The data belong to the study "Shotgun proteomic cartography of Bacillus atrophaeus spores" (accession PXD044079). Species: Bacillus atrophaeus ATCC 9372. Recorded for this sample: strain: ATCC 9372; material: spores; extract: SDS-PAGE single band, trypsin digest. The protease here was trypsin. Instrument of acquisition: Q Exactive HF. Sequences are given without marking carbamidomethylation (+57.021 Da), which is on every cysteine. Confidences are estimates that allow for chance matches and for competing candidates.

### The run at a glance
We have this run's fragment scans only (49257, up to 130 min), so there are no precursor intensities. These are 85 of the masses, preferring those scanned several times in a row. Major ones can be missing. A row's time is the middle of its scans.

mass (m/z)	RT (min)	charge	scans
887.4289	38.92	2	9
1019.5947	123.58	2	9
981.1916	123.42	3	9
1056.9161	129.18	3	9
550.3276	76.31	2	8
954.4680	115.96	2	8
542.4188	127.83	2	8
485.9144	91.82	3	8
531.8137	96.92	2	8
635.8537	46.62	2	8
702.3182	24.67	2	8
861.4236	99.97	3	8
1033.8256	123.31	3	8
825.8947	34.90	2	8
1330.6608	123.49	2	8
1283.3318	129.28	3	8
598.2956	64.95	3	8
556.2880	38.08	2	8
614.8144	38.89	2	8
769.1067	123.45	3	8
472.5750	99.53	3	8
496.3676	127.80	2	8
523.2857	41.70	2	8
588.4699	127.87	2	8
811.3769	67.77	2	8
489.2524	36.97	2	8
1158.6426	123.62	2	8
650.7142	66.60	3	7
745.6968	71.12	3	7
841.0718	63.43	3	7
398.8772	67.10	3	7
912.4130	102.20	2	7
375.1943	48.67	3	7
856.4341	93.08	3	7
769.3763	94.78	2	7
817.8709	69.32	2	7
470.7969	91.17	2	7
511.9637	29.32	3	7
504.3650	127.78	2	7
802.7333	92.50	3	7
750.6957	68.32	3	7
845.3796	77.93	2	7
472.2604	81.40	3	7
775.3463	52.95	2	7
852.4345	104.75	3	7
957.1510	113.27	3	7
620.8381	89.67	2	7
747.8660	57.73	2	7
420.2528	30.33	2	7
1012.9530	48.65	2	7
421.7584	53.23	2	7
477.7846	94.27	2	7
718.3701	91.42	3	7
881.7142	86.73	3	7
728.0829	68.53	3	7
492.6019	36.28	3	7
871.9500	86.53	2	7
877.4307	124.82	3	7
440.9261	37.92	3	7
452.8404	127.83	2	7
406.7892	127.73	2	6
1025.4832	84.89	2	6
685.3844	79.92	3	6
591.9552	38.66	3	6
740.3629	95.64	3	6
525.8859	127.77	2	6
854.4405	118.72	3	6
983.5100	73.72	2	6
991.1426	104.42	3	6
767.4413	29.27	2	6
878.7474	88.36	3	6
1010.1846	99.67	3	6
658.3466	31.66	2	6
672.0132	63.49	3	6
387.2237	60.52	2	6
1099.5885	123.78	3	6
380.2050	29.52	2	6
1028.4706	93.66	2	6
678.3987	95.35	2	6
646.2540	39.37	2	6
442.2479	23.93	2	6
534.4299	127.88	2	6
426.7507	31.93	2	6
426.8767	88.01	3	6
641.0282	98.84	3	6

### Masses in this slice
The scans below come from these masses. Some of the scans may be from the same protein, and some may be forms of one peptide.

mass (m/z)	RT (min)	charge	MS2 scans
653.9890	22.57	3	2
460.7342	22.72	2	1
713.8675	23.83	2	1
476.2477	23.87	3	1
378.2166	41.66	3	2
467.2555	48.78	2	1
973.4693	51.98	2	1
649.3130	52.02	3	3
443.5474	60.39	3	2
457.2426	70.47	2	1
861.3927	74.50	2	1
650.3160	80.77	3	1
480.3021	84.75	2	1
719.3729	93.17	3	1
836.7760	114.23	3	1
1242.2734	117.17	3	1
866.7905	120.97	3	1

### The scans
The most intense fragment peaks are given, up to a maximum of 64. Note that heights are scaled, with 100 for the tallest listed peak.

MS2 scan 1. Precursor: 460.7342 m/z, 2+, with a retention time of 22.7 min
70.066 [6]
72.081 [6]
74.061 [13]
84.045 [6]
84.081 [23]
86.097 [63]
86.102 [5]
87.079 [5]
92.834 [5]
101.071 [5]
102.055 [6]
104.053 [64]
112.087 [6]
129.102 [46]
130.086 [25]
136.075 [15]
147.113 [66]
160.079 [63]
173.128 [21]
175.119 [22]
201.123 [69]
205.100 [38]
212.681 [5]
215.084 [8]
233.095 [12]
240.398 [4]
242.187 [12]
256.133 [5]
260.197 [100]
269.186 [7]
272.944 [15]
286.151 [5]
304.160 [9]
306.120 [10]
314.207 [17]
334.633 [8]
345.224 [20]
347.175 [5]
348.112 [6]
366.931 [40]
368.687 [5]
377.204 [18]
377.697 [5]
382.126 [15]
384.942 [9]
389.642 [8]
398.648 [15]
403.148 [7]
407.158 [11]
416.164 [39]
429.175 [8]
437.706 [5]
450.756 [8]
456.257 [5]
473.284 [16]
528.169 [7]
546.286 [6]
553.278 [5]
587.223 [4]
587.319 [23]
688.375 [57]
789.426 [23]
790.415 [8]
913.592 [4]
Call: MTTNQGLR
Est. probability: 99%
Other possibilities: -
Explained peaks:
104.053: imm M
86.097: imm L/I
688.375: y6
205.100: a2
789.426: y7
587.319: y5
175.119: y1
345.224: y3
473.284: y4
74.061: imm T
233.095: b2
215.084: b2-H2O
84.045: imm Q-NH3
112.087: imm R-NH3
101.071: imm Q
456.257: y4-NH3

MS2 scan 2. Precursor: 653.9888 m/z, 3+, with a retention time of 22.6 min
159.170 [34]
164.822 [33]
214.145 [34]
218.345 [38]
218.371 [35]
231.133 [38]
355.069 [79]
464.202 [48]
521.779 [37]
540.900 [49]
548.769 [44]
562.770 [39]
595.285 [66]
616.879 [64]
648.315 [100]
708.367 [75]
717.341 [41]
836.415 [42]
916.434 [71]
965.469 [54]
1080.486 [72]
Call: KGVNEHSKDEQLEQYR
Est. probability: 90%
Other possibilities: -
Explained peaks:
648.315: y10++
708.367: y5
1080.486: y8
916.434: y15++
595.285: y4
965.469: y7
836.415: y6
562.770: b10++

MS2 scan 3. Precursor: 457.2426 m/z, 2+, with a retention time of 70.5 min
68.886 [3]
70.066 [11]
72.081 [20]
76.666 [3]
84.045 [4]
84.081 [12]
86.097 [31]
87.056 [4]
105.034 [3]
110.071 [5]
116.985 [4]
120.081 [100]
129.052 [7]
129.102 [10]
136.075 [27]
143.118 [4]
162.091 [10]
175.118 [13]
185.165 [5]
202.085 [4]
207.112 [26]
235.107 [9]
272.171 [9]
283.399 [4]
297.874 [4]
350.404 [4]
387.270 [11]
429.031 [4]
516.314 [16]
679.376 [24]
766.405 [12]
Call: FSYEIVR
Est. probability: 99%
Other possibilities: -
Explained peaks:
120.081: imm F
86.097: imm L/I
136.075: imm Y
207.112: a2
679.376: y5
72.081: imm V
516.314: y4
175.118: y1
766.405: y6
387.270: y3
235.107: b2
84.045: imm E-H2O

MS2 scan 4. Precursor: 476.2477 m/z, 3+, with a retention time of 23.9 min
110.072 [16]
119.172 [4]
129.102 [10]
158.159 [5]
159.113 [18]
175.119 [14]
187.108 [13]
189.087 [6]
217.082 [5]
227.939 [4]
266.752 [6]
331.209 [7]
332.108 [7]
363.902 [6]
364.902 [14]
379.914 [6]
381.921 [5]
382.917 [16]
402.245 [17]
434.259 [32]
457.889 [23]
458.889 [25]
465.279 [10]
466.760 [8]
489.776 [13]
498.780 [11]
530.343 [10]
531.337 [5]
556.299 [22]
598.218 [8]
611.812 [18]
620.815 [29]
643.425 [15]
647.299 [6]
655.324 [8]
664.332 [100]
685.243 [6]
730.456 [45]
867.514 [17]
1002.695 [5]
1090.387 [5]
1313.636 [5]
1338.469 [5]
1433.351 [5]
Call: VSEDEHSLKAGVR
Est. probability: 99%
Other possibilities: -
Explained peaks:
664.332: y12++
730.456: y7
434.259: y8++
620.815: y11++
556.299: y10++
159.113: a2
611.812: y11-H2O++
867.514: y8
402.245: y4
110.072: imm H
643.425: y6
175.119: y1
489.776: y9-H2O++
187.108: b2
498.780: y9++
530.343: y5
655.324: y12-H2O++
331.209: y3
332.108: internal SED
189.087: internal SE-CO
217.082: internal SE

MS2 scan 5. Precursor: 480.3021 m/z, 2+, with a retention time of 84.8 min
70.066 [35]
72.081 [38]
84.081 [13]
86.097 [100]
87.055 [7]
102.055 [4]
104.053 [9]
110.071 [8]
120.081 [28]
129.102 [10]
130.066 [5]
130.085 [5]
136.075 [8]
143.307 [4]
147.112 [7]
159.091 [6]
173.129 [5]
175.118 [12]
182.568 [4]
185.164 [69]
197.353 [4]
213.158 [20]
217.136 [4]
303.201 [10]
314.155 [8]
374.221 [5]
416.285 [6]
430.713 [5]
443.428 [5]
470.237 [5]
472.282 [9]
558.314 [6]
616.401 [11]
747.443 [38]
Call: VIMTVLGVK
Est. probability: 99%
Other possibilities: -
Explained peaks:
86.097: imm L/I
185.164: a2
747.443: y7
72.081: imm V
213.158: b2
84.081: imm K-NH3
616.401: y6
129.102: y1-H2O
303.201: y3
104.053: imm M
147.112: y1
416.285: y4
130.085: y1-NH3
374.221: y7++

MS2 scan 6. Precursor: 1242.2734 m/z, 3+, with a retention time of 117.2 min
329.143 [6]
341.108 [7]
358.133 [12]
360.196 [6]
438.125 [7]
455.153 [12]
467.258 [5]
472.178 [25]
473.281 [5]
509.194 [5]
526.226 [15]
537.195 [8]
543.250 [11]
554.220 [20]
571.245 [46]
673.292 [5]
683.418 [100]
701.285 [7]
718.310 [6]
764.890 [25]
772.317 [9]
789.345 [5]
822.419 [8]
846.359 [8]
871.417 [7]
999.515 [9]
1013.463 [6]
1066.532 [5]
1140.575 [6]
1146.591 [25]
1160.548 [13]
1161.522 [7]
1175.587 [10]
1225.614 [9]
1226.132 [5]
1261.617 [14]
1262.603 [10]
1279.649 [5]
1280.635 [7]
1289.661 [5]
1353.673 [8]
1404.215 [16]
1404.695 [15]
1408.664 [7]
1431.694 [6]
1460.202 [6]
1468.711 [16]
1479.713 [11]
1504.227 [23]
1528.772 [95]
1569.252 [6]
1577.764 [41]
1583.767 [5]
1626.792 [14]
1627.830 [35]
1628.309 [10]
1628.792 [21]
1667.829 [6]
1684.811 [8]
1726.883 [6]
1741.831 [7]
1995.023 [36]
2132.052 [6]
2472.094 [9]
Call: NQDNVFAETEQVAFHPGNVVPGIDFSNDPLLQGR
Est. probability: 99%
Other possibilities: -
Explained peaks:
683.418: y6
1528.772: y14
571.245: b5
1577.764: y29++
1995.023: y19
1627.830: y15
472.178: b4
764.890: y14++
1146.591: y10
1504.227: y28++
554.220: b5-NH3
1404.215: y26++
1468.711: y27++
1626.792: b30++
1261.617: y11
358.133: b3
455.153: b4-NH3
543.250: a5
1175.587: y22++
999.515: y9
772.317: b7-NH3
1353.673: y25++
701.285: b6-NH3
1741.831: y32++
1280.635: y24-NH3++
341.108: b3-NH3
1431.694: y13
2132.052: y20
360.196: y3
1569.252: y29-NH3++
1726.883: y16
1460.202: y27-NH3++
329.143: internal DNV
718.310: b6
1066.532: y20++
789.345: b7
467.258: internal PGNVV
473.281: y4

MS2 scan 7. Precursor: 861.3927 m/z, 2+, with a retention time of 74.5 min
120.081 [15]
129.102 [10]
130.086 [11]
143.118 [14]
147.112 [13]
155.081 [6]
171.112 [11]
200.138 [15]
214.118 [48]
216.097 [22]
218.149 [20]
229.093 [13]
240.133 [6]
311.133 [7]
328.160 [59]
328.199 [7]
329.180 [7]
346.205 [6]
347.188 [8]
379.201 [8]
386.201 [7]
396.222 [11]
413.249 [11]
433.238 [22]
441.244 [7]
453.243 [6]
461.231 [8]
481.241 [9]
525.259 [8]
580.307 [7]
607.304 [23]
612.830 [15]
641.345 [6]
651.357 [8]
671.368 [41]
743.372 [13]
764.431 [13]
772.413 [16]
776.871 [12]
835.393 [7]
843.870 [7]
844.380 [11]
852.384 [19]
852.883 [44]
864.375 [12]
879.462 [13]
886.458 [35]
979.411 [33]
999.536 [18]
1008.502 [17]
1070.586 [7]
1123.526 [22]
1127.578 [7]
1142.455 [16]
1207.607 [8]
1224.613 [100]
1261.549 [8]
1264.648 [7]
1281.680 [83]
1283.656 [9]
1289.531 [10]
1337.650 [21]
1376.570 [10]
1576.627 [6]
Call: QRSESFEDYFSQAK
Est. probability: 99%
Other possibilities: -
Explained peaks:
852.883: precursor-NH3++
979.411: b8
433.238: y4
218.149: y2
852.384: precursor-H2O++
1142.455: b9
200.138: y2-H2O
120.081: imm F
147.112: y1
743.372: y6
864.375: b7
130.086: y1-NH3
129.102: y1-H2O
1289.531: b10
1376.570: b11
1261.549: a10
328.199: y3-H2O
580.307: y5
329.180: y3-NH3
346.205: y3
Likely co-fragmented peptide: VNNIGPGAINTPINAEK/2 at m/z 861.46, with b2 214.118, b3 328.160, y3 347.188, b4 441.244, y4 461.231, y6 671.368, y7 772.413, y8 886.458, y9 999.536, y10 1070.586, y13 1281.680

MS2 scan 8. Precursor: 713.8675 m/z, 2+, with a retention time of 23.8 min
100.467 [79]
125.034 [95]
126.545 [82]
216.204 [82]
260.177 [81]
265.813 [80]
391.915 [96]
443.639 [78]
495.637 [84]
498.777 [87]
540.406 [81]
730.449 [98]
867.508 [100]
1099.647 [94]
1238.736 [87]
Same neutral mass as scan 4, at another charge and at about the same time. Recurring here: scan 4's y7, y8 and y9++.
Call: VSEDEHSLKAGVR
Est. probability: 90%
Other possibilities: -
Explained peaks:
867.508: y8
730.449: y7
498.777: y9++

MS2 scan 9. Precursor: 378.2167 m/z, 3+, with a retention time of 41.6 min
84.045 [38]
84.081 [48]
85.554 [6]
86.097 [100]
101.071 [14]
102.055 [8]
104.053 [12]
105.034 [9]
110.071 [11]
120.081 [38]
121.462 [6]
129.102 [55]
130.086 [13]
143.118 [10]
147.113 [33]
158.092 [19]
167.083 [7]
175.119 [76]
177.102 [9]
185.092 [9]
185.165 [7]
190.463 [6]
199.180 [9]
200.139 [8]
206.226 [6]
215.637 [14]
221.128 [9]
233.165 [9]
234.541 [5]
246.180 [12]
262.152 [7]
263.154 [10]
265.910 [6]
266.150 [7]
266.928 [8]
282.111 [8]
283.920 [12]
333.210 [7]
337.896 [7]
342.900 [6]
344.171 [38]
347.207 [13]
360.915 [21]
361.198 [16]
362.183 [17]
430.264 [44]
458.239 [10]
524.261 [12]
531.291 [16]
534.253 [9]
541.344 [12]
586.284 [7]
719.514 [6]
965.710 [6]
Call: AKFLQDPSVK
Est. probability: 99%
Other possibilities: -
Explained peaks:
86.097: imm L/I
129.102: y1-H2O
84.081: imm K-NH3
430.264: y4
84.045: imm Q-NH3
120.081: imm F
147.113: y1
101.071: imm Q
215.637: y4++
130.086: y1-NH3
347.207: b3
246.180: y2
200.139: b2
333.210: y3

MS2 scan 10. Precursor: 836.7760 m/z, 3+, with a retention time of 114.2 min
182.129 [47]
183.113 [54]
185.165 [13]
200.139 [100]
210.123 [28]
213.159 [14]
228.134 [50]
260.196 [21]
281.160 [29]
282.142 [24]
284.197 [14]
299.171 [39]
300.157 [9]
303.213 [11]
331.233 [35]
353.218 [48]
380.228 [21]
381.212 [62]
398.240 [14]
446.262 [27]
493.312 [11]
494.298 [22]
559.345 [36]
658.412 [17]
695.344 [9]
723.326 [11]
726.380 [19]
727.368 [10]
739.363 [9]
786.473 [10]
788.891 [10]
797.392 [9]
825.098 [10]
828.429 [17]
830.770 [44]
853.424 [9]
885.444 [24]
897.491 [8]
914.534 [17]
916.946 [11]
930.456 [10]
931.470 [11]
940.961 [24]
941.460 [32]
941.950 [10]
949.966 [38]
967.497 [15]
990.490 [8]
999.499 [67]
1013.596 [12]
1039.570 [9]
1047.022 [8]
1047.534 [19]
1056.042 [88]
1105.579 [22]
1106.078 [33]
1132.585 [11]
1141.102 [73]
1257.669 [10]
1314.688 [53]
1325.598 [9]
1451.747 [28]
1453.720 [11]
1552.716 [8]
Call: QVAVLVENGFHGDEVQQVLDALK
Est. probability: 99%
Other possibilities: -
Explained peaks:
200.139: a2
1056.042: y19++
1141.102: y21++
999.499: y18++
381.212: b4-NH3
1314.688: y12
228.134: b2
830.770: precursor-H2O+++
299.171: b3
949.966: y17++
559.345: y5
331.233: y3
1106.078: y20++ iso1
941.460: y17-NH3++
281.160: b3-H2O
210.123: b2-H2O
1451.747: y13
446.262: y4
940.961: y17-H2O++
885.444: y16++
282.142: b3-NH3
494.298: b5-NH3
1105.579: y20++
380.228: b4-H2O
260.196: y2
726.380: y13++
1047.534: y19-NH3++
914.534: y8
828.429: y15++
658.412: y6
284.197: internal AVL
213.159: internal VL
398.240: b4
185.165: internal VL-CO
1013.596: y9
1132.585: y21-NH3++
916.946: b17-H2O++
493.312: b5-H2O
788.891: b15-H2O++
786.473: y7
1257.669: y11
739.363: b14-H2O++
300.157: internal LDA
990.490: y18-H2O++

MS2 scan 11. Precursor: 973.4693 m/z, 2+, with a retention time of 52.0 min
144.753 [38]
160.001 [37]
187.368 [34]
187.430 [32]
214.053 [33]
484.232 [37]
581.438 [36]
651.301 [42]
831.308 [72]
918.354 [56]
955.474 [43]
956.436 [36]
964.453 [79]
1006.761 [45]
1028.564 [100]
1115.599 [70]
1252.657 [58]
Call: ESNESFHSPALSQANTVK
Est. probability: 60%
Other possibilities: -
Explained peaks:
1028.564: y10
964.453: precursor-H2O++
1115.599: y11
1252.657: y12
918.354: b8

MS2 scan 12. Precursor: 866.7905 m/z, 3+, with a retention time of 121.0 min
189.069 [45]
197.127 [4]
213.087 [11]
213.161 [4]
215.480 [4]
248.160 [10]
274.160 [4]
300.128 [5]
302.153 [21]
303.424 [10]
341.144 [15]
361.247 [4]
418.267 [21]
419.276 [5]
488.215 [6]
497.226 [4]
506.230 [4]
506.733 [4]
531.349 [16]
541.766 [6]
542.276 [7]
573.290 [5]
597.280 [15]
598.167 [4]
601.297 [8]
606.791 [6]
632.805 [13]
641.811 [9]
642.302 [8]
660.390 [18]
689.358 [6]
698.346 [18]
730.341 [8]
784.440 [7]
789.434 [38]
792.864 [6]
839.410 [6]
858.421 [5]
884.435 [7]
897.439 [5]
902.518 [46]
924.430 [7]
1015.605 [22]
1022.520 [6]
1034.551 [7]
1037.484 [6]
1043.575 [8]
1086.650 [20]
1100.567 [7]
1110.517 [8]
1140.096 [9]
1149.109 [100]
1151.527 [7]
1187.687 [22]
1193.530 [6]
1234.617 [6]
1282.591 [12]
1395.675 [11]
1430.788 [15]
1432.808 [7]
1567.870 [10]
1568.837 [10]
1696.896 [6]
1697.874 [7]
Call: MGIPDQFIEHGSVTALLEEIGLTK
Est. probability: 99%
Other possibilities: -
Explained peaks:
1149.109: y21++
902.518: y8
189.069: b2
789.434: y7
1187.687: y11
1015.605: y9
302.153: b3
418.267: y4
1086.650: y10
660.390: y6
531.349: y5
1430.788: y14
341.144: internal PDQ
213.087: internal PD
1567.870: y15
248.160: y2
1140.096: y21-H2O++
642.302: b6
601.297: internal PDQFI
730.341: internal PDQFIE
1034.551: y19-NH3++
1100.567: y20++
884.435: b8-H2O
1151.527: b10-NH3
784.440: y15++
488.215: internal PDQF
1696.896: y16
274.160: a3
361.247: y3

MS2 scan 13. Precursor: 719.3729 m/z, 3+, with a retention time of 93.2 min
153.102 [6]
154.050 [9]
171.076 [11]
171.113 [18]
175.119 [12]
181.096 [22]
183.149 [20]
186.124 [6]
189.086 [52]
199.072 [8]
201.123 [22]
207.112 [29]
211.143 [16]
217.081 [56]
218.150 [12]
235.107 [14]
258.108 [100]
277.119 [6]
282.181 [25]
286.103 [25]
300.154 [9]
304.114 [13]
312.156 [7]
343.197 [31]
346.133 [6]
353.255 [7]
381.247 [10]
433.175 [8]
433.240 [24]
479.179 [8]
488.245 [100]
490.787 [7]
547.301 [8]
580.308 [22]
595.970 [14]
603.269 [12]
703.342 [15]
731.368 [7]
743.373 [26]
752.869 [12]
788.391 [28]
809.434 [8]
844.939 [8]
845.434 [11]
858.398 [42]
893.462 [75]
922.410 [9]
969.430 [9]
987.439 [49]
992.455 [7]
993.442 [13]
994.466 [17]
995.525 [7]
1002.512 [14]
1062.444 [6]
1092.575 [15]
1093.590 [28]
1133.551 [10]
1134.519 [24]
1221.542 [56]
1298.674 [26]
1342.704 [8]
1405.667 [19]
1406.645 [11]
Call: AADIPLAVGSQMSALKDPSER
Est. probability: 99%
Other possibilities: -
Explained peaks:
488.245: y4
258.108: b3
893.462: y17++
788.391: y15++
282.181: internal PLA
1405.667: y13
703.342: y13++
1002.512: y9
603.269: y5
175.119: y1
752.869: y14++
845.434: y16++ iso1
381.247: internal PLAV
1133.551: y10
300.154: internal ADI
844.939: y16++
731.368: y6

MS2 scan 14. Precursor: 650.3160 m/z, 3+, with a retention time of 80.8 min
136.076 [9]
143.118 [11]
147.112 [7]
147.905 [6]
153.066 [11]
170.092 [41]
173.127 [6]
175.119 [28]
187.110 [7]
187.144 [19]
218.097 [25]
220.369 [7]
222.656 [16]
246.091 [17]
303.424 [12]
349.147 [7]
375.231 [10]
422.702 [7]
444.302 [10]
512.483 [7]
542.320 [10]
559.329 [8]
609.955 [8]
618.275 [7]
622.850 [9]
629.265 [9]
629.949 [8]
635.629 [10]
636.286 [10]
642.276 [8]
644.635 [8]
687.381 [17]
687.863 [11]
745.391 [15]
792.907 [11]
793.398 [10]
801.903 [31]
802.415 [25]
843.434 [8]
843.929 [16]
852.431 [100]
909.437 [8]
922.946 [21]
Call: NMTNDELEKLSDDIRR
Est. probability: 90%
Other possibilities: -
Explained peaks:
852.431: y14++
801.903: y13++
175.119: y1
218.097: a2
246.091: b2
687.381: y11++
843.929: y14-NH3++
222.656: y3++
792.907: y13-H2O++
444.302: y3
793.398: y13-NH3++
622.850: y10++
909.437: y15-NH3++
559.329: y4
843.434: y14-H2O++
644.635: precursor-NH3+++

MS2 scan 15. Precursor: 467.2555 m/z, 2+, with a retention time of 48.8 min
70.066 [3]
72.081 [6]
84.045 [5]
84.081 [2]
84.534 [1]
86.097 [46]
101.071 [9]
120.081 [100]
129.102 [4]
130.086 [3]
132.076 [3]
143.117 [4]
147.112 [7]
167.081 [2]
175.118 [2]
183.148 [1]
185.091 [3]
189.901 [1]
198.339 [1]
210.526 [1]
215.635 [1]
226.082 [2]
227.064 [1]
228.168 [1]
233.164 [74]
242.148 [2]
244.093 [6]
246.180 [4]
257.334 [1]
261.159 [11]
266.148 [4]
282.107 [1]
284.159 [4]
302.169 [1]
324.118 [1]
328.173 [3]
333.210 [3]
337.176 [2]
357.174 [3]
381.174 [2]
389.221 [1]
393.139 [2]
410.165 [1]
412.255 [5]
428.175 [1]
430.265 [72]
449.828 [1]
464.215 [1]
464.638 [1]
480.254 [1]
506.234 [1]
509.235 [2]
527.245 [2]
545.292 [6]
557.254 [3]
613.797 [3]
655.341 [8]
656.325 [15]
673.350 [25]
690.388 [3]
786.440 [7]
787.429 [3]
Against scan 9, the neutral mass is about 199.13 Da lighter. Recurring here: that scan's y1, y2, y3, y4 and y4++.
Call: FLQDPSVK
Est. probability: 99%
Other possibilities: -
Explained peaks:
120.081: imm F
233.164: a2
430.265: y4
86.097: imm L/I
673.350: y6
656.325: y6-NH3
261.159: b2
101.071: imm Q
655.341: y6-H2O
147.112: y1
786.440: y7
545.292: y5
244.093: internal QD
72.081: imm V
84.045: imm Q-NH3
412.255: y4-H2O
266.148: internal PSV-H2O
246.180: y2
284.159: internal PSV
129.102: y1-H2O
130.086: y1-NH3
328.173: y6-H2O++
70.066: imm P
333.210: y3
185.091: internal PS
357.174: internal LQD
84.081: imm K-NH3
242.148: internal LQ
167.081: internal PS-H2O
337.176: y6++
428.175: internal QDPS
215.635: y4++
228.168: y2-H2O
389.221: b3

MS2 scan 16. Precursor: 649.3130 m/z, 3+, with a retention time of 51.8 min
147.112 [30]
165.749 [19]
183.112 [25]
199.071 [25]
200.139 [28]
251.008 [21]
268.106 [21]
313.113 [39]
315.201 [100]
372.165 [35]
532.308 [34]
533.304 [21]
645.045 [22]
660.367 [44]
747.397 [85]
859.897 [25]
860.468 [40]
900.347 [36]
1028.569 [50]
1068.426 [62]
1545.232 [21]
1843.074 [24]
Call: ESNESFHSPALSQANTVK
Est. probability: 90%
Other possibilities: -
Explained peaks:
747.397: y7
1068.426: b10-H2O
1028.569: y10
660.367: y6
313.113: b3-H2O
900.347: b8-H2O
372.165: internal SFH
532.308: y5
147.112: y1
199.071: b2-H2O

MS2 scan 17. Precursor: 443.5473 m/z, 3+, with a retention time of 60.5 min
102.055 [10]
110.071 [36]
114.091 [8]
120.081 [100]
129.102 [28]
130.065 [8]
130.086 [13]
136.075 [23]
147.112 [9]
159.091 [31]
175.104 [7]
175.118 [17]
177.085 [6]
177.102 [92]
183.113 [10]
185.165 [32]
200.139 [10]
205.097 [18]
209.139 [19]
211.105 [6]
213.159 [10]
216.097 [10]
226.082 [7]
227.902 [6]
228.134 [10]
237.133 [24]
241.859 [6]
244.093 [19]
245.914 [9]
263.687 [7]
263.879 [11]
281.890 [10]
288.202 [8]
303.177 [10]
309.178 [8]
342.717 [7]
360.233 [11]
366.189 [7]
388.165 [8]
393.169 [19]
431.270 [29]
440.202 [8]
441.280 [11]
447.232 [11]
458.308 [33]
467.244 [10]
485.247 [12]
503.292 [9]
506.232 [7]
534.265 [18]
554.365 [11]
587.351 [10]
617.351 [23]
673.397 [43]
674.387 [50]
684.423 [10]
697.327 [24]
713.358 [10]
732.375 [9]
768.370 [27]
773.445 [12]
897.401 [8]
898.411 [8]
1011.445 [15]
Call: GFINEAYSHYK
Est. probability: 99%
Other possibilities: -
Explained peaks:
120.081: imm F
177.102: a2
110.071: imm H
129.102: y1-H2O
768.370: y6
697.327: y5
136.075: imm Y
205.097: b2
534.265: y4
1011.445: y8
130.086: y1-NH3
447.232: y3
102.055: imm E
147.112: y1
898.411: y7 iso1
440.202: y7-H2O++
897.401: y7
506.232: y8++

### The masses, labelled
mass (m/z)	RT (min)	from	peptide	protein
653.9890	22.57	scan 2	KGVNEHSKDEQLEQYR	Catalase (A0ABM5M350)
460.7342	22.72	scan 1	MTTNQGLR	Catalase (A0ABM5M350)
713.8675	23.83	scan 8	VSEDEHSLKAGVR	Catalase (A0ABM5M350)
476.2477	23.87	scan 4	VSEDEHSLKAGVR	Catalase (A0ABM5M350)
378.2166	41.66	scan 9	AKFLQDPSVK	Catalase (A0ABM5M350)
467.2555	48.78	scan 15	FLQDPSVK	Catalase (A0ABM5M350)
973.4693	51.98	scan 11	ESNESFHSPALSQANTVK (uncertain)	Catalase (A0ABM5M350), if the peptide is right
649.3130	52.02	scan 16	ESNESFHSPALSQANTVK	Catalase (A0ABM5M350)
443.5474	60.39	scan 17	GFINEAYSHYK	Catalase (A0ABM5M350)
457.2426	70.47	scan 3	FSYEIVR	fni
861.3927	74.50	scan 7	QRSESFEDYFSQAK	Catalase (A0ABM5M350)
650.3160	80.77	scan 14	NMTNDELEKLSDDIRR	dxs
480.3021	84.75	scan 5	VIMTVLGVK	fni
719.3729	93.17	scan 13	AADIPLAVGSQMSALKDPSER	fni
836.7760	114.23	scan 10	QVAVLVENGFHGDEVQQVLDALK	Catalase (A0ABM5M350)
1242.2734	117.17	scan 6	NQDNVFAETEQVAFHPGNVVPGIDFSNDPLLQGR	Catalase (A0ABM5M350)
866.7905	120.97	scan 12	MGIPDQFIEHGSVTALLEEIGLTK	dxs

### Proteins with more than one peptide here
- Scans 1, 2, 4, 6, 7, 8, 9, 10, 15, 16 and 17: 10 peptides of Catalase (BATR1942_17545, A0ABM5M350). These scans cover residues 8-23, 31-51, 101-110, 329-362, 445-458, 521-538, 544-566 and 625-635 of its 689 residues. Scan 11 may belong here too.
- Scans 3, 5 and 13: 3 peptides of Isopentenyl-diphosphate delta-isomerase (fni, A0ABN3ZF24). These scans cover residues 84-111 and 308-316 of its 349 residues.
- Scans 12 and 14: 2 peptides of 1-deoxy-D-xylulose-5-phosphate synthase (dxs, A0ABM5LYT8). These scans cover residues 14-29 and 589-612 of its 633 residues.